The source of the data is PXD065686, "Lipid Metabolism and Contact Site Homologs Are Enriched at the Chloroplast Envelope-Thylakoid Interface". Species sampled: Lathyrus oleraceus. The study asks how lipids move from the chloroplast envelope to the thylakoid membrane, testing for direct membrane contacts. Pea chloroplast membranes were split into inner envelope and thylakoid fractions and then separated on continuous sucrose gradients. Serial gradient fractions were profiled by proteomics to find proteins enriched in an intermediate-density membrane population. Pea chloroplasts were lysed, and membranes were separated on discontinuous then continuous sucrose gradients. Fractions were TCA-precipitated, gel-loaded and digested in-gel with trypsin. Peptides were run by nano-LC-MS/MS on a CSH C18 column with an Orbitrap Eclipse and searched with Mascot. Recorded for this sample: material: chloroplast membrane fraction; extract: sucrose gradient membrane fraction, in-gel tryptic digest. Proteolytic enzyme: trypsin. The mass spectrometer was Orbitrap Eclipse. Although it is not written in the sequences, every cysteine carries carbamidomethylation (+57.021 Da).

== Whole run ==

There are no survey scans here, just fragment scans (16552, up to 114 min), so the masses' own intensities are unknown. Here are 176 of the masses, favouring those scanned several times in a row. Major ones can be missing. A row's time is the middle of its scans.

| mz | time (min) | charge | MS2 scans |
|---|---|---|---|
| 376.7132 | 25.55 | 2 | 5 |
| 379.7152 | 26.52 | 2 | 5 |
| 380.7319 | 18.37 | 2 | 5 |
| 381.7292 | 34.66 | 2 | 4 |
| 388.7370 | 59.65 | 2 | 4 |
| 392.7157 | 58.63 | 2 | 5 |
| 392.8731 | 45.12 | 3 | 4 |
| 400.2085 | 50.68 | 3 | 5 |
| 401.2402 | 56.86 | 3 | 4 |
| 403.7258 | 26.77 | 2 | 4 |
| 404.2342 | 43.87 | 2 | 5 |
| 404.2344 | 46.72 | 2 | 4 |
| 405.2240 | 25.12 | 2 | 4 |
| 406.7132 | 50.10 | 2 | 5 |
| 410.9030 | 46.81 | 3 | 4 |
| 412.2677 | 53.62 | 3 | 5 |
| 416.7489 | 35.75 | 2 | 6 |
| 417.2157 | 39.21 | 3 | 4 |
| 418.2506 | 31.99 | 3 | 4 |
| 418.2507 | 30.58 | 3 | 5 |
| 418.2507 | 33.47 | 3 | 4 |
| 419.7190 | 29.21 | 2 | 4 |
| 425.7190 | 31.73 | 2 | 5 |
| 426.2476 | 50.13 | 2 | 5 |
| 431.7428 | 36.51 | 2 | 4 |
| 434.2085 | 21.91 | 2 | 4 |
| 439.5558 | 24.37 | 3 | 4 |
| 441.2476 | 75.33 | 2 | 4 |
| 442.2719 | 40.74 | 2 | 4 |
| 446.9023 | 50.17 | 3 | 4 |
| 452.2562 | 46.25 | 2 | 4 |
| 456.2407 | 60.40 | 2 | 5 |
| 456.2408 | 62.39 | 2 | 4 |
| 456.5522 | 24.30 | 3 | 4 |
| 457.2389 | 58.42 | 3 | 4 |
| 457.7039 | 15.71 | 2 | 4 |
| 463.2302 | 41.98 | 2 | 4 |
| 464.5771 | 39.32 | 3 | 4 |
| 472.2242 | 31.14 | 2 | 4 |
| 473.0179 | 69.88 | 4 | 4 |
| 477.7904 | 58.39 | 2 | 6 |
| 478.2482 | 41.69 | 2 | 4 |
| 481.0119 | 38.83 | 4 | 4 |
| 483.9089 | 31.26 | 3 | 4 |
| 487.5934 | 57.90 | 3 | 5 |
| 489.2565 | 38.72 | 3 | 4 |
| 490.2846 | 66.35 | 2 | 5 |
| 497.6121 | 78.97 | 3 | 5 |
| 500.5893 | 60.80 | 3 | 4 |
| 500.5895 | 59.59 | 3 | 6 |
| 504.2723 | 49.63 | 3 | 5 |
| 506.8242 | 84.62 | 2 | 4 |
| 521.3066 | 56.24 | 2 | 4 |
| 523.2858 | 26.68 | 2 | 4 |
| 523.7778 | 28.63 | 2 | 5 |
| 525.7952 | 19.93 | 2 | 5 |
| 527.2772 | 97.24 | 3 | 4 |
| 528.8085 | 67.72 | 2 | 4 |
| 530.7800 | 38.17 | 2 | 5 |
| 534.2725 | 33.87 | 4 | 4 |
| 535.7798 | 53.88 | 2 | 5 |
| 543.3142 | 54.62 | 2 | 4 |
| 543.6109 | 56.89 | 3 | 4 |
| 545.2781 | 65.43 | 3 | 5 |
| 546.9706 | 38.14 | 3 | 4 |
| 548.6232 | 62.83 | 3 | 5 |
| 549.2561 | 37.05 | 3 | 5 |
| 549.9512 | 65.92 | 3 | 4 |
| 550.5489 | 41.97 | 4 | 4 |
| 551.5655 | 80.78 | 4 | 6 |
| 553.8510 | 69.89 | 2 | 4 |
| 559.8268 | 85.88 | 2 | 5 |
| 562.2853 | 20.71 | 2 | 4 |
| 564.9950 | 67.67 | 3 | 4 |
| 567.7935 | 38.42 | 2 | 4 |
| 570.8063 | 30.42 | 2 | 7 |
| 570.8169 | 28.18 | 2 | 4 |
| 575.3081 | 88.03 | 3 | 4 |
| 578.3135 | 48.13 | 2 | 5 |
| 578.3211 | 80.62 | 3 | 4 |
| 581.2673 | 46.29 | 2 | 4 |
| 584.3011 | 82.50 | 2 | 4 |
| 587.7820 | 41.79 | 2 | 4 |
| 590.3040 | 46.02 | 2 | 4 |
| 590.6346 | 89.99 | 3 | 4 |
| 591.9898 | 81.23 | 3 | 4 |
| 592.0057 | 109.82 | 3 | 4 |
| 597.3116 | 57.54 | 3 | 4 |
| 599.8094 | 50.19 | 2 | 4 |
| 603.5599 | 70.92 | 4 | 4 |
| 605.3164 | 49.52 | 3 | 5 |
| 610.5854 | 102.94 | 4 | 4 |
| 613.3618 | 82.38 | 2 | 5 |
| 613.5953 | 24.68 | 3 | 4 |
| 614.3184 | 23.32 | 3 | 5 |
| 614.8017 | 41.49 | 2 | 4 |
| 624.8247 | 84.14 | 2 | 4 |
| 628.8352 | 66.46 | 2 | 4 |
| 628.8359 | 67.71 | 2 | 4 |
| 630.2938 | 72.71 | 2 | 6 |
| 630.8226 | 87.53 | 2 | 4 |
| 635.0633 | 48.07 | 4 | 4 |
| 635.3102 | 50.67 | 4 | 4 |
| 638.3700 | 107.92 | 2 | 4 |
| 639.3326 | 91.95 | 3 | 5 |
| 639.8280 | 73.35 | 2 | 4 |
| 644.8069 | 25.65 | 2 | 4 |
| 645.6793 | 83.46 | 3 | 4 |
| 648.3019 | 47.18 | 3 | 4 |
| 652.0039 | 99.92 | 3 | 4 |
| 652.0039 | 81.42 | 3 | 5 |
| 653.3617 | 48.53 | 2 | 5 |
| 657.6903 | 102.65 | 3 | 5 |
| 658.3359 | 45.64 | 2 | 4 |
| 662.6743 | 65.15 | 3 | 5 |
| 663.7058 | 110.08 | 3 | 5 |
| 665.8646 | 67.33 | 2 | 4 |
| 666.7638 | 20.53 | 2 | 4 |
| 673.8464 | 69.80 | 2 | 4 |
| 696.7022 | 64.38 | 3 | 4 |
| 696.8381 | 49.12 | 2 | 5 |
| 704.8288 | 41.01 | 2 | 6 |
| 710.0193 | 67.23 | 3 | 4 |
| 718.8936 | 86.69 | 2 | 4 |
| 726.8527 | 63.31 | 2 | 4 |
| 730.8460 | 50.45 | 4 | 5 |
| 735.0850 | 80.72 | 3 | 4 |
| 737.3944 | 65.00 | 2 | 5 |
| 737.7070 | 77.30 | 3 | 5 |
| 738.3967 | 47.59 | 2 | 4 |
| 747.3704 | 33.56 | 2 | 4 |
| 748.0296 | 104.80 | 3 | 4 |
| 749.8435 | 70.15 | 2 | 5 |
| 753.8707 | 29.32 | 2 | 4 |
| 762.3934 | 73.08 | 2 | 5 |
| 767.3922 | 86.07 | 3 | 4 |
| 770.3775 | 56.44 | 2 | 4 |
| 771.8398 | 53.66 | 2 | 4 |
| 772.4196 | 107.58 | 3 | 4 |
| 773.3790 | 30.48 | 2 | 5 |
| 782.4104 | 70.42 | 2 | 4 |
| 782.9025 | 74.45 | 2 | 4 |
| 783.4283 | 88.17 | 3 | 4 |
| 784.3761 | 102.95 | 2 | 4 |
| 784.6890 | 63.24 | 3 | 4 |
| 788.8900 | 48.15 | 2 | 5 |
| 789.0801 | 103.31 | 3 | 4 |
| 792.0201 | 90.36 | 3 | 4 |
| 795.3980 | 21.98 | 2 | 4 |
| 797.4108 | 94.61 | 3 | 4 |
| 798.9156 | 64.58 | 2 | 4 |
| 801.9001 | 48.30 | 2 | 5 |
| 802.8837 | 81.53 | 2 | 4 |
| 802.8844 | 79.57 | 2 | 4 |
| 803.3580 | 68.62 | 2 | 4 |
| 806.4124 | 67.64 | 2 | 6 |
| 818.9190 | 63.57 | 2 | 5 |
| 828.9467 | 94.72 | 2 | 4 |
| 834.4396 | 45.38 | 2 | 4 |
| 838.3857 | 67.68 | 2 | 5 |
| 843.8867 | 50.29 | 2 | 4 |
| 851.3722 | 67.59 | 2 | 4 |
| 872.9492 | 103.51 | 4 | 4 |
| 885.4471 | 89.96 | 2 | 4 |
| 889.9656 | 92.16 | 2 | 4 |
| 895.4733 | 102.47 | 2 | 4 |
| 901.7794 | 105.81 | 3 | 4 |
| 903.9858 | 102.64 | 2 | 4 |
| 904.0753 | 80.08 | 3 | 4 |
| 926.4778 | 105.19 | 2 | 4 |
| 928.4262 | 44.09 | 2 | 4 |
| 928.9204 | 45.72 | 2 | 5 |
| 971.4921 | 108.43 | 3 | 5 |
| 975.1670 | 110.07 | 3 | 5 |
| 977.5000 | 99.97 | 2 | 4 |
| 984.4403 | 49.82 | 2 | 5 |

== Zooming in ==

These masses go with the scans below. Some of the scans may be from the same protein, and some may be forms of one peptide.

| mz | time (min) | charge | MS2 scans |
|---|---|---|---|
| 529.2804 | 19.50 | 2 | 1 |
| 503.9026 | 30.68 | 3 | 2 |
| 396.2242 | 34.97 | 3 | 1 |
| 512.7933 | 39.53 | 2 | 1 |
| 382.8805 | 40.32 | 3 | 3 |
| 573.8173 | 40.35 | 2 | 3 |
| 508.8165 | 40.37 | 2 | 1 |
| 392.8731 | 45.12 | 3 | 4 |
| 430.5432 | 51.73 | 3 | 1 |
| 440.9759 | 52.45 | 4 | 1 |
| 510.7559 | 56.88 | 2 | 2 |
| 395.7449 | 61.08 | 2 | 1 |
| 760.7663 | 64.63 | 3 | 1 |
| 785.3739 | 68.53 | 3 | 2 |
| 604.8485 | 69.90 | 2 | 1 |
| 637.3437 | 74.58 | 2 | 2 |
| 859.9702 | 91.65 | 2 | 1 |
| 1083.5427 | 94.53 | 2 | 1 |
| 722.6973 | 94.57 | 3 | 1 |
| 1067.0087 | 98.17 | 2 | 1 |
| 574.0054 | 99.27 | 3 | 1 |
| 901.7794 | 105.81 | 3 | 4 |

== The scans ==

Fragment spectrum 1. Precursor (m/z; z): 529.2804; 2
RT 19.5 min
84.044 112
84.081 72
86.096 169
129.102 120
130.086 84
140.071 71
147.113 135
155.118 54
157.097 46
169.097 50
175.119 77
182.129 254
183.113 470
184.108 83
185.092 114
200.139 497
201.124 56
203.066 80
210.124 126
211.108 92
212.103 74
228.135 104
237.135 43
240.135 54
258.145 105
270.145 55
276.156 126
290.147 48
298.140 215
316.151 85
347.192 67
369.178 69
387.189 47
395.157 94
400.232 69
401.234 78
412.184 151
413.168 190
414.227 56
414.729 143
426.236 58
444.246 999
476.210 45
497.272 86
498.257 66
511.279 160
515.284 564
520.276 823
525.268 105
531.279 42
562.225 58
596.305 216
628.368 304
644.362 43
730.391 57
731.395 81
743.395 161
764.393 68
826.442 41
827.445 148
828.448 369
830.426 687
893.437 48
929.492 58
Fragment assignments: 147.113 -> y1 | 276.156 -> y2 | 347.192 -> y3 | 444.246 -> y4 | 515.284 -> y5 | 258.145 -> y5^2 | 628.368 -> y6 | 743.395 -> y7 | 830.426 -> y8 | 929.492 -> y9 | 228.135 -> b2 | 129.102 -> y1-H2O | 130.086 -> y1-NH3 | 426.236 -> y4-H2O | 497.272 -> y5-H2O | 498.257 -> y5-NH3 | 210.124 -> b2-H2O | 211.108 -> b2-NH3 | 298.140 -> b3-NH3 | 412.184 -> b4-H2O | 413.168 -> b4-NH3 | 525.268 -> b5-H2O | 596.305 -> b6-H2O | 764.393 -> b8-H2O | 893.437 -> b9-H2O | 200.139 -> a2 | 520.276 -> precursor-H2O^2 | 169.097 -> internal AP | 203.066 -> internal SD | 240.135 -> internal APA | 316.151 -> internal SDI | 369.178 -> internal APAE | 387.189 -> internal SDIA | 84.044 -> imm. E-H2O | 84.081 -> imm. K-NH3 | 86.096 -> imm. L/I
Ranking:
1. QVSDIAPAEK (confident, 99%)
Protein: AIG1-type G domain-containing protein (KIW84_071688, A0A9D4VKW4)

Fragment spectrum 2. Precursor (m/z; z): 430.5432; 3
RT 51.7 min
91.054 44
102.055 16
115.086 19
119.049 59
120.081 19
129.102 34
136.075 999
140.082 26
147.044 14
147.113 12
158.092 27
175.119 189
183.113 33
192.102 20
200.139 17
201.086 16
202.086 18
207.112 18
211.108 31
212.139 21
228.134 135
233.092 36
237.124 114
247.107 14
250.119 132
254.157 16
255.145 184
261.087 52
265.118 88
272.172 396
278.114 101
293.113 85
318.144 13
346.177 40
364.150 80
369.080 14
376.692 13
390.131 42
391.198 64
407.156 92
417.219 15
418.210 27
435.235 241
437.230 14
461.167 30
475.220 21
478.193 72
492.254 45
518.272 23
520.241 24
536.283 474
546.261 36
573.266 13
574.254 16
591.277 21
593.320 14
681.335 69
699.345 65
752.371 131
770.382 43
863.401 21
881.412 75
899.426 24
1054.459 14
Fragment assignments: 175.119 -> y1 | 272.172 -> y2 | 435.235 -> y3 | 536.283 -> y4 | 699.345 -> y5 | 770.382 -> y6 | 899.426 -> y7 | 228.134 -> b2 | 391.198 -> b3 | 520.241 -> b4 | 591.277 -> b5 | 158.092 -> y1-NH3 | 255.145 -> y2-NH3 | 418.210 -> y3-NH3 | 518.272 -> y4-H2O | 681.335 -> y5-H2O | 752.371 -> y6-H2O | 376.692 -> y6-H2O^2 | 881.412 -> y7-H2O | 211.108 -> b2-NH3 | 573.266 -> b5-H2O | 574.254 -> b5-NH3 | 200.139 -> a2 | 201.086 -> internal EA | 237.124 -> internal YT-CO | 247.107 -> internal YT-H2O | 250.119 -> internal NY-CO | 265.118 -> internal YT | 278.114 -> internal NY | 293.113 -> internal YE | 364.150 -> internal YEA | 407.156 -> internal NYE | 478.193 -> internal NYEA | 102.055 -> imm. E | 136.075 -> imm. Y
Ranking:
1. INYEAYTYPR (fairly confident, 85%)
2. LNYEAYTYPR (doubtful, 15%)
Leucine and isoleucine cannot be told apart here.
Protein: Thylakoid lumenal 29 kDa protein (KIW84_022219, A0A9D4YA34)

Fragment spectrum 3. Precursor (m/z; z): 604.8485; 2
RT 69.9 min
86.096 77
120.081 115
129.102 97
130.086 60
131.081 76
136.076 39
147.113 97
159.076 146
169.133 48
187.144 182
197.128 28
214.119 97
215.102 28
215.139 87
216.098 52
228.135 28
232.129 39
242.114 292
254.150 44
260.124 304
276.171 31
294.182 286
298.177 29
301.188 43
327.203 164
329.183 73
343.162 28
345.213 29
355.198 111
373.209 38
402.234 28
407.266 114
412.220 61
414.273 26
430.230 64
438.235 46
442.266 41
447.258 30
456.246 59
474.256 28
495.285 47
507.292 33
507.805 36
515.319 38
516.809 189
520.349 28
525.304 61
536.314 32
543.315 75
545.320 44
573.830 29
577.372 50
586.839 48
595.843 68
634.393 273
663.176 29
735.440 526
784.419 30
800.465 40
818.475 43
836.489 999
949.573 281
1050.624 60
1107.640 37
Fragment assignments: 147.113 -> y1 | 294.182 -> y2 | 407.266 -> y3 | 520.349 -> y4 | 577.372 -> y5 | 634.393 -> y6 | 735.440 -> y7 | 836.489 -> y8 | 949.573 -> y9 | 1050.624 -> y10 | 1107.640 -> y11 | 159.076 -> b2 | 260.124 -> b3 | 373.209 -> b4 | 474.256 -> b5 | 129.102 -> y1-H2O | 130.086 -> y1-NH3 | 276.171 -> y2-H2O | 818.475 -> y8-H2O | 516.809 -> y10-H2O^2 | 545.320 -> y11-H2O^2 | 242.114 -> b3-H2O | 355.198 -> b4-H2O | 456.246 -> b5-H2O | 784.419 -> b9-H2O | 131.081 -> a2 | 232.129 -> a3 | 345.213 -> a4 | 595.843 -> precursor-H2O^2 | 187.144 -> internal TL-CO | 197.128 -> internal TL-H2O | 215.139 -> internal TL | 216.098 -> internal TGG | 228.135 -> internal GGL | 329.183 -> internal TGGL | 86.096 -> imm. L/I | 120.081 -> imm. F
Ranking:
1. TGTLTTGGLIFK (confident, 99%)
Protein: Cadmium/zinc-transporting ATPase hma1 (KIW84_042571, A0A9D4XBI5)

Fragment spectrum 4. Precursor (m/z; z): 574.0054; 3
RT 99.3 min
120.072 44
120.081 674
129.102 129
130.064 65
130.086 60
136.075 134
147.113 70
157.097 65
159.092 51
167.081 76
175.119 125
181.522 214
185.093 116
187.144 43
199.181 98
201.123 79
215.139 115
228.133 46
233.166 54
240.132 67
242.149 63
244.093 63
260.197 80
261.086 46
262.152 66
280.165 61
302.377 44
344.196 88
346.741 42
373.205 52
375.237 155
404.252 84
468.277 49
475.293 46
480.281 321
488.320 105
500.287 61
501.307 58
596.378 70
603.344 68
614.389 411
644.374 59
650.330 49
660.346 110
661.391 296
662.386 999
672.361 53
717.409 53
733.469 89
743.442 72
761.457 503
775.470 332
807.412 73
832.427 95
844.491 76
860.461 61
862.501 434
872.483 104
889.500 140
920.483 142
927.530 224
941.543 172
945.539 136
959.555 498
Fragment assignments: 175.119 -> y1 | 262.152 -> y2 | 375.237 -> y3 | 488.320 -> y4 | 662.386 -> y6 | 775.470 -> y7 | 862.501 -> y8 | 959.555 -> y9 | 480.281 -> y9^2 | 501.307 -> b5 | 614.389 -> b6 | 761.457 -> b7 | 945.539 -> b9 | 644.374 -> y6-H2O | 844.491 -> y8-H2O | 941.543 -> y9-H2O | 242.149 -> b5-H2O^2 | 596.378 -> b6-H2O | 743.442 -> b7-H2O | 927.530 -> b9-H2O | 157.097 -> internal PS-CO | 167.081 -> internal PS-H2O | 185.093 -> internal PS | 201.123 -> internal SL | 120.081 -> imm. F
Ranking:
1. KLASTLFPSLSSLLSR (confident, 99%)
Protein: Holliday junction resolvase moc1 (KIW84_056715, A0A9D4WZ27)
Probable co-eluting peptide: ITFLQVQDISGLGSLK (3+), giving 147.113 -> y1 | 215.139 -> b2 | 260.197 -> y2 | 404.252 -> y4 | 475.293 -> b4 | 661.391 -> y7 | 889.500 -> y9

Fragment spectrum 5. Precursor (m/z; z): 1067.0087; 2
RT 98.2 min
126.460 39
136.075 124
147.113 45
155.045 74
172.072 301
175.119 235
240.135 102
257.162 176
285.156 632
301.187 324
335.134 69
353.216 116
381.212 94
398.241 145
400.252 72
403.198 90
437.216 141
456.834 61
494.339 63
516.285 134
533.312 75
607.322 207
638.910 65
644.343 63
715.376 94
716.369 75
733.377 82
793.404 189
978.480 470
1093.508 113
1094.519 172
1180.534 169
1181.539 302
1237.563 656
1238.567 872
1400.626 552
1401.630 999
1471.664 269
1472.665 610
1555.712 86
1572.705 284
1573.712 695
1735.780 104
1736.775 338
Fragment assignments: 175.119 -> y1 | 437.216 -> y3 | 607.322 -> y5 | 793.404 -> y6 | 978.480 -> y8 | 1093.508 -> y9 | 1180.534 -> y10 | 1237.563 -> y11 | 1400.626 -> y12 | 1471.664 -> y13 | 1572.705 -> y14 | 1735.780 -> y15 | 172.072 -> b2 | 285.156 -> b3 | 398.241 -> b4 | 155.045 -> b2-NH3 | 381.212 -> b4-NH3 | 644.343 -> b6-H2O | 715.376 -> b7-H2O | 716.369 -> b7-NH3 | 257.162 -> a3 | 136.075 -> imm. Y | 1238.567 -> y11 iso1
Ranking:
1. GNLLYTAYGSN(+0.98)GQWGLFDR (confident, 99%)
Protein: Thylakoid lumenal 29 kDa protein (KIW84_022219, A0A9D4YA34)

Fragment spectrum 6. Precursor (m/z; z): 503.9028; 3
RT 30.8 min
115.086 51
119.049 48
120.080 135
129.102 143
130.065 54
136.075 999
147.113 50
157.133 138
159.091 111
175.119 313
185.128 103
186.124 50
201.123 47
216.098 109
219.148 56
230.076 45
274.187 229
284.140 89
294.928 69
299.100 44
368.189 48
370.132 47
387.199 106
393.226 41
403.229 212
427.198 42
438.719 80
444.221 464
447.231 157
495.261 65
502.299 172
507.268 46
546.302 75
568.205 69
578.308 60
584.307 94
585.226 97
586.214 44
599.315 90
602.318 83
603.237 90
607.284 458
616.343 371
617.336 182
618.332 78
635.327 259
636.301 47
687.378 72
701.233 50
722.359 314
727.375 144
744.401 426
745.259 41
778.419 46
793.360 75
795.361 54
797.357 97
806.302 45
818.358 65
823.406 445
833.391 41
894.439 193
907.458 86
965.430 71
Fragment assignments: 175.119 -> y1 | 274.187 -> y2 | 403.229 -> y3 | 502.299 -> y4 | 616.343 -> y5 | 687.378 -> y6 | 744.401 -> y7 | 907.458 -> y8 | 216.098 -> b2 | 603.237 -> b6 | 599.315 -> y5-NH3 | 727.375 -> y7-NH3 | 585.226 -> b6-H2O | 586.214 -> b6-NH3 | 806.302 -> b8-NH3 | 230.076 -> internal ND | 136.075 -> imm. Y
Ranking:
1. SQNDSAYGANVEVR (confident, 99%)
Protein: AIG1-type G domain-containing protein (KIW84_071688, A0A9D4VKW4)
Probable co-eluting peptide: KVASSGSPWYGPDR (3+), giving 387.199 -> y3 | 444.221 -> y4 | 607.284 -> y5 | 793.360 -> y6

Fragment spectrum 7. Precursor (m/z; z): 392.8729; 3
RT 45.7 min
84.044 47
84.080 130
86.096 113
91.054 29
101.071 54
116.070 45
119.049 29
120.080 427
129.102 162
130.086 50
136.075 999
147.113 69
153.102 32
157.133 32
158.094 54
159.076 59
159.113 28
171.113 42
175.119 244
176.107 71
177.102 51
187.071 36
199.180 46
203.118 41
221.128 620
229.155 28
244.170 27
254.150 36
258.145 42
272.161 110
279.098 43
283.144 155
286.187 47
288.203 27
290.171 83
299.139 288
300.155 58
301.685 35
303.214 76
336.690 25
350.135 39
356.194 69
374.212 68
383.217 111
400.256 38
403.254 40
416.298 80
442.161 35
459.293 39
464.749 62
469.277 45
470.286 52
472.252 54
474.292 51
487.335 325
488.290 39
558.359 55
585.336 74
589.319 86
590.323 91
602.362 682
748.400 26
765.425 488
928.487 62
Fragment assignments: 175.119 -> y1 | 303.214 -> y2 | 416.298 -> y3 | 487.335 -> y4 | 244.170 -> y4^2 | 602.362 -> y5 | 301.685 -> y5^2 | 765.425 -> y6 | 383.217 -> y6^2 | 928.487 -> y7 | 464.749 -> y7^2 | 158.094 -> y1-NH3 | 286.187 -> y2-NH3 | 585.336 -> y5-NH3 | 748.400 -> y6-NH3 | 374.212 -> y6-H2O^2 | 221.128 -> a2 | 159.076 -> internal DA-CO | 187.071 -> internal DA | 279.098 -> internal YD | 300.155 -> internal DAL | 350.135 -> internal YDA | 442.161 -> internal YYD | 84.080 -> imm. K-NH3 | 86.096 -> imm. L/I | 120.080 -> imm. F | 136.075 -> imm. Y
Ranking:
1. TFYYDALKR (confident, 99%)
Protein: Magnesium-protoporphyrin IX methyltransferase C-terminal domain-containing protein (KIW84_071032, A0A9D4VH96)

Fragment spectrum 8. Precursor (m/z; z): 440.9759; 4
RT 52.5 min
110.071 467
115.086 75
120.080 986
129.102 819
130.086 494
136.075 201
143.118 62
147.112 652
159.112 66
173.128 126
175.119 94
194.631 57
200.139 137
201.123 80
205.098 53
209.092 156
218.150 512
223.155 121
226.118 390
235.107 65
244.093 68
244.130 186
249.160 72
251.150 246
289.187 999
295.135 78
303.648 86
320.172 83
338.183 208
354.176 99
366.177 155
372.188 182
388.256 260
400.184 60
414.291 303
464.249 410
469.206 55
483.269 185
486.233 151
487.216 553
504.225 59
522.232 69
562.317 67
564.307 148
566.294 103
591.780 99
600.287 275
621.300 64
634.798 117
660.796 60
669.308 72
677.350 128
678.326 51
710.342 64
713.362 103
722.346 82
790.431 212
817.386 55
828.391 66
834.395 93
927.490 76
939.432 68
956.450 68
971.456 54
Fragment assignments: 147.112 -> y1 | 218.150 -> y2 | 289.187 -> y3 | 388.256 -> y4 | 194.631 -> y4^2 | 562.317 -> y6 | 677.350 -> y7 | 790.431 -> y8 | 927.490 -> y9 | 464.249 -> y9^2 | 564.307 -> y11^2 | 244.130 -> b2 | 372.188 -> b3 | 487.216 -> b4 | 834.395 -> b7 | 971.456 -> b8 | 486.233 -> b8^2 | 600.287 -> b10^2 | 129.102 -> y1-H2O | 130.086 -> y1-NH3 | 200.139 -> y2-H2O | 201.123 -> y2-NH3 | 226.118 -> b2-H2O | 354.176 -> b3-H2O | 469.206 -> b4-H2O | 235.107 -> b4-H2O^2 | 591.780 -> b10-NH3^2 | 634.798 -> b11-H2O^2 | 223.155 -> internal IH-CO | 244.093 -> internal QD | 251.150 -> internal IH | 320.172 -> internal SIH-H2O | 338.183 -> internal SIH | 366.177 -> internal HLD | 110.071 -> imm. H | 120.080 -> imm. F
Ranking:
1. DKQDFSIHLDSSVAAK (confident, 99%)
Protein: AIG1-type G domain-containing protein (KIW84_071688, A0A9D4VKW4)

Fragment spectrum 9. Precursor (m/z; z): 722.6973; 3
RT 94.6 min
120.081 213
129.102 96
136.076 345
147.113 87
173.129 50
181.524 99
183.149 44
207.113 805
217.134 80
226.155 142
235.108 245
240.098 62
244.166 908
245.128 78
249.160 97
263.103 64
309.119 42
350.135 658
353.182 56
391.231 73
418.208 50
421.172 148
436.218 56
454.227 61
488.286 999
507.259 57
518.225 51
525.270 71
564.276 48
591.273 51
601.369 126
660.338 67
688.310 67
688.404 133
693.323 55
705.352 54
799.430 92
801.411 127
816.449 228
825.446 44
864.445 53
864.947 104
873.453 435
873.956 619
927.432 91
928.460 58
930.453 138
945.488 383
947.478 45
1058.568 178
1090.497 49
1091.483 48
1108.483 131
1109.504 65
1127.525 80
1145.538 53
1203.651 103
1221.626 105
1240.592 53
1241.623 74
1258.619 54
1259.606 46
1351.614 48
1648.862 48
Fragment assignments: 147.113 -> y1 | 244.166 -> y2 | 391.231 -> y3 | 488.286 -> y4 | 601.369 -> y5 | 688.404 -> y6 | 816.449 -> y7 | 945.488 -> y8 | 1648.862 -> y15 | 873.453 -> y16^2 | 235.108 -> b2 | 350.135 -> b3 | 421.172 -> b4 | 518.225 -> b5 | 1108.483 -> b11 | 129.102 -> y1-H2O | 226.155 -> y2-H2O | 799.430 -> y7-NH3 | 1203.651 -> y10-H2O | 864.445 -> y16-H2O^2 | 864.947 -> y16-NH3^2 | 927.432 -> b10-H2O | 1090.497 -> b11-H2O | 207.113 -> a2 | 217.134 -> internal PF-CO | 245.128 -> internal PF | 263.103 -> internal FD | 353.182 -> internal PPGT | 454.227 -> internal PPGTT | 525.270 -> internal PPGTTA | 591.273 -> internal PGTTAY | 120.081 -> imm. F | 136.076 -> imm. Y | 873.956 -> y16^2 iso1
Ranking:
1. SFDAPPGTTAYIEQSIPFPK (confident, 99%)
Protein: Holliday junction resolvase moc1 (KIW84_056715, A0A9D4WZ27)

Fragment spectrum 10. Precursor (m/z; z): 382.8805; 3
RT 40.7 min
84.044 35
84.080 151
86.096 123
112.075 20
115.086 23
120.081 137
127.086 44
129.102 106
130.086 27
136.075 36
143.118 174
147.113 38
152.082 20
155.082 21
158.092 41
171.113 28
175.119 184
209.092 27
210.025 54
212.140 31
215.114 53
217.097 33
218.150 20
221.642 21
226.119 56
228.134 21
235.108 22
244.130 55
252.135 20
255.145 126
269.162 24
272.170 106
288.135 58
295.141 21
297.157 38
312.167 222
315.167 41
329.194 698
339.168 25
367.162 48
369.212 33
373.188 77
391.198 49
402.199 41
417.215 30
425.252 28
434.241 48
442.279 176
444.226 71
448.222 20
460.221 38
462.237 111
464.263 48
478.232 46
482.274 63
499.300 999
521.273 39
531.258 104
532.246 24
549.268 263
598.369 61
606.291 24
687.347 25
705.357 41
Fragment assignments: 175.119 -> y1 | 272.170 -> y2 | 329.194 -> y3 | 442.279 -> y4 | 221.642 -> y4^2 | 499.300 -> y5 | 598.369 -> y6 | 244.130 -> b2 | 391.198 -> b3 | 478.232 -> b4 | 549.268 -> b5 | 705.357 -> b7 | 158.092 -> y1-NH3 | 255.145 -> y2-NH3 | 312.167 -> y3-NH3 | 425.252 -> y4-NH3 | 482.274 -> y5-NH3 | 226.119 -> b2-H2O | 373.188 -> b3-H2O | 460.221 -> b4-H2O | 531.258 -> b5-H2O | 532.246 -> b5-NH3 | 687.347 -> b7-H2O | 521.273 -> a5 | 127.086 -> internal GP-CO | 143.118 -> internal AV-CO | 155.082 -> internal GP | 171.113 -> internal AV | 217.097 -> internal FS-H2O | 228.134 -> internal AVG | 235.108 -> internal FS | 315.167 -> internal SAVG | 434.241 -> internal KFSA | 84.080 -> imm. K-NH3 | 86.096 -> imm. L/I | 120.081 -> imm. F
Ranking:
1. DKFSAVGLGPR (confident, 99%)
Protein: Thylakoid lumenal 29 kDa protein (KIW84_022219, A0A9D4YA34)

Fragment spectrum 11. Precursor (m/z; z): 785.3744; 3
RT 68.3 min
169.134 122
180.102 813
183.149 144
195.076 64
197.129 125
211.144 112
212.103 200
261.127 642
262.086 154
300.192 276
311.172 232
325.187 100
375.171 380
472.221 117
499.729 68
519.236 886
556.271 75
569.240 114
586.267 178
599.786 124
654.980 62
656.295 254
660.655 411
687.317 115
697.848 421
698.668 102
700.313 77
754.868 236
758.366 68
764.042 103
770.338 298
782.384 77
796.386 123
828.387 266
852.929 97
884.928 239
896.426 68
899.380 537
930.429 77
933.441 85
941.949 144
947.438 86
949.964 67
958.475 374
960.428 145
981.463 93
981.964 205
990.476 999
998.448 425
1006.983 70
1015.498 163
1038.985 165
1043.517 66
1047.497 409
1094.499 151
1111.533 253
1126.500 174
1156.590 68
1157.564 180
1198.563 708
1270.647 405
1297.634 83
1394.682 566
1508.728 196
Fragment assignments: 519.236 -> y4 | 656.295 -> y5 | 770.338 -> y6 | 899.380 -> y7 | 998.448 -> y8 | 499.729 -> y8^2 | 1111.533 -> y9 | 556.271 -> y9^2 | 1198.563 -> y10 | 599.786 -> y10^2 | 1297.634 -> y11 | 1394.682 -> y12 | 697.848 -> y12^2 | 1508.728 -> y13 | 754.868 -> y13^2 | 828.387 -> y14^2 | 884.928 -> y15^2 | 941.949 -> y16^2 | 990.476 -> y17^2 | 660.655 -> y17^3 | 1047.497 -> y18^2 | 698.668 -> y18^3 | 261.127 -> b2 | 375.171 -> b3 | 472.221 -> b4 | 586.267 -> b5 | 960.428 -> b8 | 1094.499 -> y9-NH3 | 796.386 -> y14-CH4SO^2 | 852.929 -> y15-CH4SO^2 | 933.441 -> y16-NH3^2 | 958.475 -> y17-CH4SO^2 | 981.463 -> y17-H2O^2 | 981.964 -> y17-NH3^2 | 1015.498 -> y18-CH4SO^2 | 1038.985 -> y18-NH3^2 | 197.129 -> b2-CH4SO | 311.172 -> b3-CH4SO | 569.240 -> b5-NH3 | 782.384 -> b7-CH4SO | 896.426 -> b8-CH4SO | 764.042 -> precursor-CH4SO^3 | 212.103 -> internal NP | 262.086 -> internal M(+15.99)N | 300.192 -> internal VSL | 325.187 -> internal PNL
Ranking:
1. LM(+15.99)NPNLM(+15.99)NPVSLVENHPSCR (confident, 99%)
Protein: AIG1-type G domain-containing protein (KIW84_071688, A0A9D4VKW4)

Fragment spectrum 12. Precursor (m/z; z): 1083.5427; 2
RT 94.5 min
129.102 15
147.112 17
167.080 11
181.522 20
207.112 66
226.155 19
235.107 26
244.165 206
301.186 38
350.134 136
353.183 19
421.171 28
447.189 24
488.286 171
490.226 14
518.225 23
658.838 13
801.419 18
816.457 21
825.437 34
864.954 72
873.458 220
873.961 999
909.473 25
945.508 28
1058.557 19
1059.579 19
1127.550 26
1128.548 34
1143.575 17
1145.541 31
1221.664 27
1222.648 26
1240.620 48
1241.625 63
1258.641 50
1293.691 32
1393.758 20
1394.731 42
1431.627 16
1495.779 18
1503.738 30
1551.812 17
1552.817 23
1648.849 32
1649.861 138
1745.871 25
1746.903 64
The same neutral mass as scan 9, in a different charge state and at about the same time. Shared peaks include scan 9's b5, y1, y2, y4, y7, y8, y15 and y16^2.
Fragment assignments: 147.112 -> y1 | 244.165 -> y2 | 488.286 -> y4 | 816.457 -> y7 | 945.508 -> y8 | 1221.664 -> y10 | 1551.812 -> y14 | 1648.849 -> y15 | 873.458 -> y16^2 | 235.107 -> b2 | 350.134 -> b3 | 421.171 -> b4 | 518.225 -> b5 | 129.102 -> y1-H2O | 226.155 -> y2-H2O | 864.954 -> y16-NH3^2 | 207.112 -> a2 | 490.226 -> a5 | 353.183 -> internal PPGT | 1552.817 -> y14 iso1
Ranking:
1. SFDAPPGTTAYIEQSIPFPK (confident, 99%)
Protein: Holliday junction resolvase moc1 (KIW84_056715, A0A9D4WZ27)

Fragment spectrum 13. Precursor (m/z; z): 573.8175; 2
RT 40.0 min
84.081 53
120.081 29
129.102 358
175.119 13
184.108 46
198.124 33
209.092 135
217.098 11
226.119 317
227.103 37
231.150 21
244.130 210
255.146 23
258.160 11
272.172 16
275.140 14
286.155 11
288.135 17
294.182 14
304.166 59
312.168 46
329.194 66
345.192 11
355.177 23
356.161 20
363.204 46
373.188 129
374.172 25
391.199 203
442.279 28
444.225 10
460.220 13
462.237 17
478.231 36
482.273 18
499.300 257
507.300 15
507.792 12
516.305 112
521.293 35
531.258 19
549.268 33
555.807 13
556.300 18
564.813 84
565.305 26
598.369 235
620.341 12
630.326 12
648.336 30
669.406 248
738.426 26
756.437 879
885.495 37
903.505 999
The same neutral mass as scan 10, in a different charge state. Recurring here: that scan's b4, b5, y1, y2, y3, y4, y5 and y6.
Fragment assignments: 175.119 -> y1 | 272.172 -> y2 | 329.194 -> y3 | 442.279 -> y4 | 499.300 -> y5 | 598.369 -> y6 | 669.406 -> y7 | 756.437 -> y8 | 903.505 -> y9 | 516.305 -> y10^2 | 244.130 -> b2 | 391.199 -> b3 | 478.231 -> b4 | 549.268 -> b5 | 275.140 -> b5^2 | 648.336 -> b6 | 255.146 -> y2-NH3 | 312.168 -> y3-NH3 | 482.273 -> y5-NH3 | 738.426 -> y8-H2O | 885.495 -> y9-H2O | 507.300 -> y10-H2O^2 | 507.792 -> y10-NH3^2 | 226.119 -> b2-H2O | 227.103 -> b2-NH3 | 373.188 -> b3-H2O | 374.172 -> b3-NH3 | 460.220 -> b4-H2O | 531.258 -> b5-H2O | 630.326 -> b6-H2O | 363.204 -> a3 | 620.341 -> a6 | 564.813 -> precursor-H2O^2 | 565.305 -> precursor-NH3^2 | 84.081 -> imm. K-NH3 | 120.081 -> imm. F
Ranking:
1. DKFSAVGLGPR (confident, 99%)
Protein: Thylakoid lumenal 29 kDa protein (KIW84_022219, A0A9D4YA34)

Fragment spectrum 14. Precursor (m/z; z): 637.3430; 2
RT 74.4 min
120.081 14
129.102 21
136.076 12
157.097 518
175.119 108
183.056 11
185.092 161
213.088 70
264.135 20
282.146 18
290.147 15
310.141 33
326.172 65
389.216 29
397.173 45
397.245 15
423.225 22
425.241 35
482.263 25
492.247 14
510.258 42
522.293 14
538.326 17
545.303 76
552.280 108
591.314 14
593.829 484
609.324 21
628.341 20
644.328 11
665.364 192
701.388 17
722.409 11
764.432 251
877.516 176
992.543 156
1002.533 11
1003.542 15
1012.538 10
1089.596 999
Fragment assignments: 175.119 -> y1 | 290.147 -> y2 | 389.216 -> y3 | 552.280 -> y4 | 665.364 -> y5 | 764.432 -> y6 | 877.516 -> y7 | 992.543 -> y8 | 1089.596 -> y9 | 545.303 -> y9^2 | 593.829 -> y10^2 | 185.092 -> b2 | 282.146 -> b3 | 397.173 -> b4 | 510.258 -> b5 | 609.324 -> b6 | 722.409 -> b7 | 264.135 -> b3-H2O | 492.247 -> b5-H2O | 591.314 -> b6-H2O | 157.097 -> a2 | 482.263 -> a5 | 628.341 -> precursor-H2O^2 | 213.088 -> internal PD | 310.141 -> internal PPD | 326.172 -> internal PDI | 423.225 -> internal PPDI | 425.241 -> internal PDIV | 522.293 -> internal PPDIV | 538.326 -> internal PDIVL | 701.388 -> internal PDIVLY | 136.076 -> imm. Y
Ranking:
1. SPPDIVLYVDR (confident, 99%)
Protein: AIG1-type G domain-containing protein (KIW84_071688, A0A9D4VKW4)

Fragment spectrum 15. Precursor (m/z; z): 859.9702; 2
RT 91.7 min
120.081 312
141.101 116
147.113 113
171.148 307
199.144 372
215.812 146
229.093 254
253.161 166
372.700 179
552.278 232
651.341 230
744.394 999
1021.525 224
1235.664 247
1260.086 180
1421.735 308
Fragment assignments: 147.113 -> y1 | 552.278 -> y5 | 651.341 -> y6 | 1021.525 -> y9 | 1235.664 -> y11 | 1421.735 -> y13 | 199.144 -> b2 | 171.148 -> a2 | 120.081 -> imm. F
Ranking:
1. VVVGETLQEIVFNSGK (fairly confident, 90%)
Protein: Protein disulfide-isomerase (KIW84_052612, A0A9D4WP68)

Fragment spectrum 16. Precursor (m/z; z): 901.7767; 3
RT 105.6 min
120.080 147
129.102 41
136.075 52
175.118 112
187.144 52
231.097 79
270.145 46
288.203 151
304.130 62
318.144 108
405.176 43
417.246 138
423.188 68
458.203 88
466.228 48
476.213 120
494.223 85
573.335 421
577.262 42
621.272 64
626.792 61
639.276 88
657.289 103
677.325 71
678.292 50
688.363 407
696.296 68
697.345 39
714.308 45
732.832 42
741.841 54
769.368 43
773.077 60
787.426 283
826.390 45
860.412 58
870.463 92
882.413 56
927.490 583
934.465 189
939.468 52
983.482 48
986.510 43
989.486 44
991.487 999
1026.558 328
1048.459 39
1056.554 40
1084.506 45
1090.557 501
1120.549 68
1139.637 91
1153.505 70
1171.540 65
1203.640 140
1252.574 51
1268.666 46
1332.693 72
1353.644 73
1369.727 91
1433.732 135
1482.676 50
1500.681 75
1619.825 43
Fragment assignments: 175.118 -> y1 | 288.203 -> y2 | 417.246 -> y3 | 573.335 -> y5 | 688.363 -> y6 | 787.426 -> y7 | 934.465 -> y8 | 991.487 -> y9 | 1090.557 -> y10 | 1203.640 -> y11 | 1332.693 -> y12 | 1433.732 -> y13 | 1619.825 -> y15 | 423.188 -> b4 | 494.223 -> b5 | 657.289 -> b6 | 714.308 -> b7 | 1084.506 -> b11 | 1500.681 -> b15 | 870.463 -> y8-CH4SO | 927.490 -> y9-CH4SO | 1026.558 -> y10-CH4SO | 1139.637 -> y11-CH4SO | 1369.727 -> y13-CH4SO | 986.510 -> y19-H2O^2 | 318.144 -> b3-H2O | 405.176 -> b4-H2O | 476.213 -> b5-H2O | 639.276 -> b6-H2O | 696.296 -> b7-H2O | 1153.505 -> b12-H2O | 1252.574 -> b13-H2O | 1353.644 -> b14-H2O | 1482.676 -> b15-H2O | 466.228 -> a5 | 231.097 -> internal TE | 270.145 -> internal PAT | 304.130 -> internal VGM(+15.99) | 120.080 -> imm. F | 136.075 -> imm. Y
Ranking:
1. TSFSAYGPATTSVTEIVGM(+15.99)VDGVEIR (confident, 99%)
Protein: AIG1-type G domain-containing protein (KIW84_071688, A0A9D4VKW4)

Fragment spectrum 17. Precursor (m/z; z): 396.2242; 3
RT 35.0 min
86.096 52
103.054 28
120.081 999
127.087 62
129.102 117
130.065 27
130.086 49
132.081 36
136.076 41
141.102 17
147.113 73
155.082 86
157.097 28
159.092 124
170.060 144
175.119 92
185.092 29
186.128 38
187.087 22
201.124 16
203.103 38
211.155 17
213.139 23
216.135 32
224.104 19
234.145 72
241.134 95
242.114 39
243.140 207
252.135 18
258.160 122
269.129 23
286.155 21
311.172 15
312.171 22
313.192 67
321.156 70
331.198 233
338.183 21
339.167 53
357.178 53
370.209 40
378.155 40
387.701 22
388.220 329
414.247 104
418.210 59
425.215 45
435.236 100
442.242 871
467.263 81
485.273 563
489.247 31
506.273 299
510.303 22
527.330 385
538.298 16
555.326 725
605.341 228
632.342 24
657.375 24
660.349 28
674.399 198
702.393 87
Fragment assignments: 147.113 -> y1 | 234.145 -> y2 | 331.198 -> y3 | 388.220 -> y4 | 485.273 -> y5 | 243.140 -> y5^2 | 632.342 -> y6 | 442.242 -> b4 | 555.326 -> b5 | 702.393 -> b6 | 129.102 -> y1-H2O | 130.086 -> y1-NH3 | 216.135 -> y2-H2O | 157.097 -> y3-H2O^2 | 370.209 -> y4-H2O | 467.263 -> y5-H2O | 120.081 -> b2-NH3^2 | 425.215 -> b4-NH3 | 538.298 -> b5-NH3 | 414.247 -> a4 | 527.330 -> a5 | 674.399 -> a6 | 127.087 -> internal PG-CO | 155.082 -> internal PG | 185.092 -> internal PS | 224.104 -> internal GPS-H2O | 242.114 -> internal GPS | 252.135 -> internal PGP | 339.167 -> internal PGPS | 86.096 -> imm. L/I
Ranking:
1. RVGELFPGPSK (confident, 99%)
Protein: Magnesium-protoporphyrin IX methyltransferase C-terminal domain-containing protein (KIW84_071032, A0A9D4VH96)

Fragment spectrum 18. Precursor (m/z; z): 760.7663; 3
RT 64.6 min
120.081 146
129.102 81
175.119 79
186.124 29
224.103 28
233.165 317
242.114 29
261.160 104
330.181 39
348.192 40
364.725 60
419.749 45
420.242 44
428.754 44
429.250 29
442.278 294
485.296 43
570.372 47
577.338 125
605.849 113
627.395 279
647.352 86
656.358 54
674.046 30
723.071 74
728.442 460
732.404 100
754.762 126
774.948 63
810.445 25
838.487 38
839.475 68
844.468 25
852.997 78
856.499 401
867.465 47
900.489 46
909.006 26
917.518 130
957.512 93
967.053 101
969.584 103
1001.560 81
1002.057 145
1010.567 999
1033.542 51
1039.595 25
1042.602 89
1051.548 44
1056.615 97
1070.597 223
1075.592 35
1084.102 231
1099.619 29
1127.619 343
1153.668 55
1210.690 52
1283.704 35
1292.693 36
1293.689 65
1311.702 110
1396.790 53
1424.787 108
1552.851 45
Fragment assignments: 175.119 -> y1 | 442.278 -> y4 | 570.372 -> y5 | 627.395 -> y6 | 728.442 -> y7 | 364.725 -> y7^2 | 856.499 -> y8 | 428.754 -> y8^2 | 969.584 -> y9 | 485.296 -> y9^2 | 1056.615 -> y10 | 1153.668 -> y11 | 577.338 -> y11^2 | 1210.690 -> y12 | 605.849 -> y12^2 | 774.948 -> y16^2 | 852.997 -> y17^2 | 917.518 -> y18^2 | 967.053 -> y19^2 | 1010.567 -> y20^2 | 674.046 -> y20^3 | 1084.102 -> y21^2 | 723.071 -> y21^3 | 261.160 -> b2 | 348.192 -> b3 | 732.404 -> b6 | 900.489 -> b8 | 957.512 -> b9 | 1070.597 -> b10 | 1127.619 -> b11 | 1311.702 -> b13 | 656.358 -> b13^2 | 1424.787 -> b14 | 1552.851 -> b15 | 838.487 -> y8-H2O | 839.475 -> y8-NH3 | 419.749 -> y8-H2O^2 | 420.242 -> y8-NH3^2 | 1039.595 -> y10-NH3 | 909.006 -> y18-NH3^2 | 1001.560 -> y20-H2O^2 | 1002.057 -> y20-NH3^2 | 1075.592 -> y21-NH3^2 | 330.181 -> b3-H2O | 429.250 -> b4-H2O | 1293.689 -> b13-H2O | 647.352 -> b13-H2O^2 | 233.165 -> a2 | 1042.602 -> a10 | 1099.619 -> a11 | 1283.704 -> a13 | 1396.790 -> a14 | 754.762 -> precursor-H2O^3 | 186.124 -> internal GK | 224.103 -> internal GPS-H2O | 242.114 -> internal GPS | 120.081 -> imm. F
Ranking:
1. LFSVERPAGLGPSLQTGKPAVR (confident, 99%)
Protein: AIG1-type G domain-containing protein (KIW84_071688, A0A9D4VKW4)

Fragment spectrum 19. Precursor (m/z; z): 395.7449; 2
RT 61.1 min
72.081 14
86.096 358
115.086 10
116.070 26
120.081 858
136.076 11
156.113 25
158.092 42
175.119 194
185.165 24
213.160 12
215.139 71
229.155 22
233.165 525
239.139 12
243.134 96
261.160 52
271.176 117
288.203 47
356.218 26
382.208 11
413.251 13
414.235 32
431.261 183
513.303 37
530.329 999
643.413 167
Fragment assignments: 261.160 -> y3 | 431.261 -> y5 | 213.160 -> b2 | 530.329 -> b5 | 414.235 -> y5-NH3 | 185.165 -> a2 | 72.081 -> imm. V | 86.096 -> imm. L/I | 120.081 -> imm. F
Ranking:
1. IVFLGGGK (leaning, 70%)
2. none of these (doubtful, 30%)
Protein: V-SNARE coiled-coil homology domain-containing protein (KIW84_034161, A0A9D4XYT6), if the peptide is right

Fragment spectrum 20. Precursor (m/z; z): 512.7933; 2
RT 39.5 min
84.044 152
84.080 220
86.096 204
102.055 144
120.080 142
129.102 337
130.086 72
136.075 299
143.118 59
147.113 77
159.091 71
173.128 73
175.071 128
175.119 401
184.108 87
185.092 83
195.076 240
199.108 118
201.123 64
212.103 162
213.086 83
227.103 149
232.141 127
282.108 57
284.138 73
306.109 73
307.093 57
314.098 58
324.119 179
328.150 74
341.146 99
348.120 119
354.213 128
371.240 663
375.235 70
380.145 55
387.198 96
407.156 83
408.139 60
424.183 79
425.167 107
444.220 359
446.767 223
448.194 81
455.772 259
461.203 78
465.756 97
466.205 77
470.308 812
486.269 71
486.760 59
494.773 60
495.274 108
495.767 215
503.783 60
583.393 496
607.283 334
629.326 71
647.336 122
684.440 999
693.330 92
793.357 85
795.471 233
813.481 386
Fragment assignments: 175.119 -> y1 | 371.240 -> y3 | 470.308 -> y4 | 583.393 -> y5 | 684.440 -> y6 | 813.481 -> y7 | 455.772 -> y8^2 | 212.103 -> b2 | 341.146 -> b3 | 354.213 -> y3-NH3 | 795.471 -> y7-H2O | 446.767 -> y8-H2O^2 | 195.076 -> b2-NH3 | 324.119 -> b3-NH3 | 424.183 -> b4-H2O | 425.167 -> b4-NH3 | 184.108 -> a2 | 503.783 -> precursor-H2O^2 | 199.108 -> internal PE-CO | 227.103 -> internal PE | 328.150 -> internal PET | 84.044 -> imm. E-H2O | 86.096 -> imm. L/I | 102.055 -> imm. E
Ranking:
1. NPETIVPVR (confident, 99%)
Protein: Holliday junction resolvase moc1 (KIW84_056715, A0A9D4WZ27)

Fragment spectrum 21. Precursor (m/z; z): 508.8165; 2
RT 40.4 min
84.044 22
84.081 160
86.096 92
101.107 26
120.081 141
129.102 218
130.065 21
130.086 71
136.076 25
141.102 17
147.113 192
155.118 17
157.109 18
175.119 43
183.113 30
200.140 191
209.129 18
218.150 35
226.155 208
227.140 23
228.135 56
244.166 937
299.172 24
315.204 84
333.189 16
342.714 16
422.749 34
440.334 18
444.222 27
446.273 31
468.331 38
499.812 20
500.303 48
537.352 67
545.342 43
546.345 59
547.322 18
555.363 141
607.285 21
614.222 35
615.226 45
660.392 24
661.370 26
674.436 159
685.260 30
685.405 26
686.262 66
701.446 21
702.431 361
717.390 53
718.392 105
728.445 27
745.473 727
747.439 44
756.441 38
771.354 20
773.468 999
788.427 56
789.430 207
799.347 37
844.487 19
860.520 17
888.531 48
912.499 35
Fragment assignments: 147.113 -> y1 | 244.166 -> y2 | 315.204 -> y3 | 747.439 -> y7 | 860.520 -> y8 | 468.331 -> b4 | 555.363 -> b5 | 702.431 -> b6 | 773.468 -> b7 | 129.102 -> y1-H2O | 130.086 -> y1-NH3 | 227.140 -> y2-NH3 | 226.155 -> b4-NH3^2 | 537.352 -> b5-H2O | 685.405 -> b6-NH3 | 342.714 -> b6-H2O^2 | 756.441 -> b7-NH3 | 440.334 -> a4 | 674.436 -> a6 | 745.473 -> a7 | 499.812 -> precursor-H2O^2 | 500.303 -> precursor-NH3^2 | 84.081 -> imm. K-NH3 | 86.096 -> imm. L/I | 101.107 -> imm. K | 120.081 -> imm. F
Ranking:
1. RLVVSFAPK (confident, 99%)
Protein: Magnesium-protoporphyrin IX methyltransferase C-terminal domain-containing protein (KIW84_071032, A0A9D4VH96)

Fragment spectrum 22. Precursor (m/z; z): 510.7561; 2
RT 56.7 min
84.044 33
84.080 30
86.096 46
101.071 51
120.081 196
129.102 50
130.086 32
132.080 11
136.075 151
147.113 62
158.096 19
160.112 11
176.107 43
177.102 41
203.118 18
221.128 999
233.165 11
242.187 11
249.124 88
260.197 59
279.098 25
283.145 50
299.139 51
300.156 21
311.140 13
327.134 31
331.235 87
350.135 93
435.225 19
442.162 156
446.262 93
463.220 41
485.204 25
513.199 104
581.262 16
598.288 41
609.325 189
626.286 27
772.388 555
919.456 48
Relative to scan 7, the neutral mass is about 156.10 Da lighter. Shifted by that mass: scan 7's y2 to 147.113 (y1 here), y3 to 260.197 (y2 here), y4 to 331.235 (y3 here), y5 to 446.262 (y4 here), y6 to 609.325 (y5 here).
Fragment assignments: 147.113 -> y1 | 260.197 -> y2 | 331.235 -> y3 | 446.262 -> y4 | 609.325 -> y5 | 772.388 -> y6 | 919.456 -> y7 | 249.124 -> b2 | 129.102 -> y1-H2O | 130.086 -> y1-NH3 | 242.187 -> y2-H2O | 221.128 -> a2 | 279.098 -> internal YD | 283.145 -> internal FY-CO | 299.139 -> internal YY-CO | 300.156 -> internal DAL | 311.140 -> internal FY | 327.134 -> internal YY | 350.135 -> internal YDA | 442.162 -> internal YYD | 463.220 -> internal YDAL | 513.199 -> internal YYDA | 84.080 -> imm. K-NH3 | 86.096 -> imm. L/I | 120.081 -> imm. F | 136.075 -> imm. Y
Ranking:
1. TFYYDALK (confident, 99%)
Protein: Magnesium-protoporphyrin IX methyltransferase C-terminal domain-containing protein (KIW84_071032, A0A9D4VH96)

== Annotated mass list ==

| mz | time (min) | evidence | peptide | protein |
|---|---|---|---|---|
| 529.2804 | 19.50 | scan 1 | QVSDIAPAEK | AIG1-type G domain-containing protein (A0A9D4VKW4) |
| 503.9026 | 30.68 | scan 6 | SQNDSAYGANVEVR | AIG1-type G domain-containing protein (A0A9D4VKW4) |
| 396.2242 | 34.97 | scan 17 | RVGELFPGPSK | Magnesium-protoporphyrin IX methyltransferase C-terminal domain-containing protein (A0A9D4VH96) |
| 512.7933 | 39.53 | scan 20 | NPETIVPVR | Holliday junction resolvase moc1 (A0A9D4WZ27) |
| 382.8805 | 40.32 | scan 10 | DKFSAVGLGPR | Thylakoid lumenal 29 kDa protein (A0A9D4YA34) |
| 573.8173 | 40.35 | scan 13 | DKFSAVGLGPR | Thylakoid lumenal 29 kDa protein (A0A9D4YA34) |
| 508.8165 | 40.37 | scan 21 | RLVVSFAPK | Magnesium-protoporphyrin IX methyltransferase C-terminal domain-containing protein (A0A9D4VH96) |
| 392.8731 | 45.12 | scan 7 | TFYYDALKR | Magnesium-protoporphyrin IX methyltransferase C-terminal domain-containing protein (A0A9D4VH96) |
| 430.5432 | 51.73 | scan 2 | INYEAYTYPR | Thylakoid lumenal 29 kDa protein (A0A9D4YA34) |
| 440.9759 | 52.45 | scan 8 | DKQDFSIHLDSSVAAK | AIG1-type G domain-containing protein (A0A9D4VKW4) |
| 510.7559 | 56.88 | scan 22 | TFYYDALK | Magnesium-protoporphyrin IX methyltransferase C-terminal domain-containing protein (A0A9D4VH96) |
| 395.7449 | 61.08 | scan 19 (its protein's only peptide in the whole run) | IVFLGGGK (uncertain) | V-SNARE coiled-coil homology domain-containing protein (A0A9D4XYT6), if the peptide is right (rests on one peptide) |
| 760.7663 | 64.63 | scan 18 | LFSVERPAGLGPSLQTGKPAVR | AIG1-type G domain-containing protein (A0A9D4VKW4) |
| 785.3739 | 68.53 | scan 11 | LM(+15.99)NPNLM(+15.99)NPVSLVENHPSCR | AIG1-type G domain-containing protein (A0A9D4VKW4) |
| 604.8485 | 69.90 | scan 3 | TGTLTTGGLIFK | Cadmium/zinc-transporting ATPase hma1 (A0A9D4XBI5) |
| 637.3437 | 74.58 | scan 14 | SPPDIVLYVDR | AIG1-type G domain-containing protein (A0A9D4VKW4) |
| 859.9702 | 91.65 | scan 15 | VVVGETLQEIVFNSGK | Protein disulfide-isomerase (A0A9D4WP68) |
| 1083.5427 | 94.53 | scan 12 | SFDAPPGTTAYIEQSIPFPK | Holliday junction resolvase moc1 (A0A9D4WZ27) |
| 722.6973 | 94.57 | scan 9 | SFDAPPGTTAYIEQSIPFPK | Holliday junction resolvase moc1 (A0A9D4WZ27) |
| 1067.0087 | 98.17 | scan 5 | GNLLYTAYGSN(+0.98)GQWGLFDR | Thylakoid lumenal 29 kDa protein (A0A9D4YA34) |
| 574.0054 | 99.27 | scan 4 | KLASTLFPSLSSLLSR | Holliday junction resolvase moc1 (A0A9D4WZ27) |
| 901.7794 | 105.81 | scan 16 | TSFSAYGPATTSVTEIVGM(+15.99)VDGVEIR | AIG1-type G domain-containing protein (A0A9D4VKW4) |

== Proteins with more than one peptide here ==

- Scans 1, 6, 8, 11, 14, 16 and 18: 7 peptides of AIG1-type G domain-containing protein (KIW84_071688, A0A9D4VKW4). These scans cover residues 342-351, 706-727, 852-877, 908-918, 993-1012, 1264-1279 and 1357-1370 of its 1467 residues.
- Scans 2, 5, 10 and 13: 3 peptides of Thylakoid lumenal 29 kDa protein (KIW84_022219, A0A9D4YA34). These scans cover residues 214-232, 261-271 and 334-343 of its 353 residues.
- Scans 4, 9, 12 and 20: 3 peptides of Holliday junction resolvase moc1 (KIW84_056715, A0A9D4WZ27). These scans cover residues 49-57, 153-172 and 225-240 of its 275 residues.
- Scans 7, 17, 21 and 22: 4 peptides of Magnesium-protoporphyrin IX methyltransferase C-terminal domain-containing protein (KIW84_071032, A0A9D4VH96). These scans cover residues 248-275 of its 319 residues.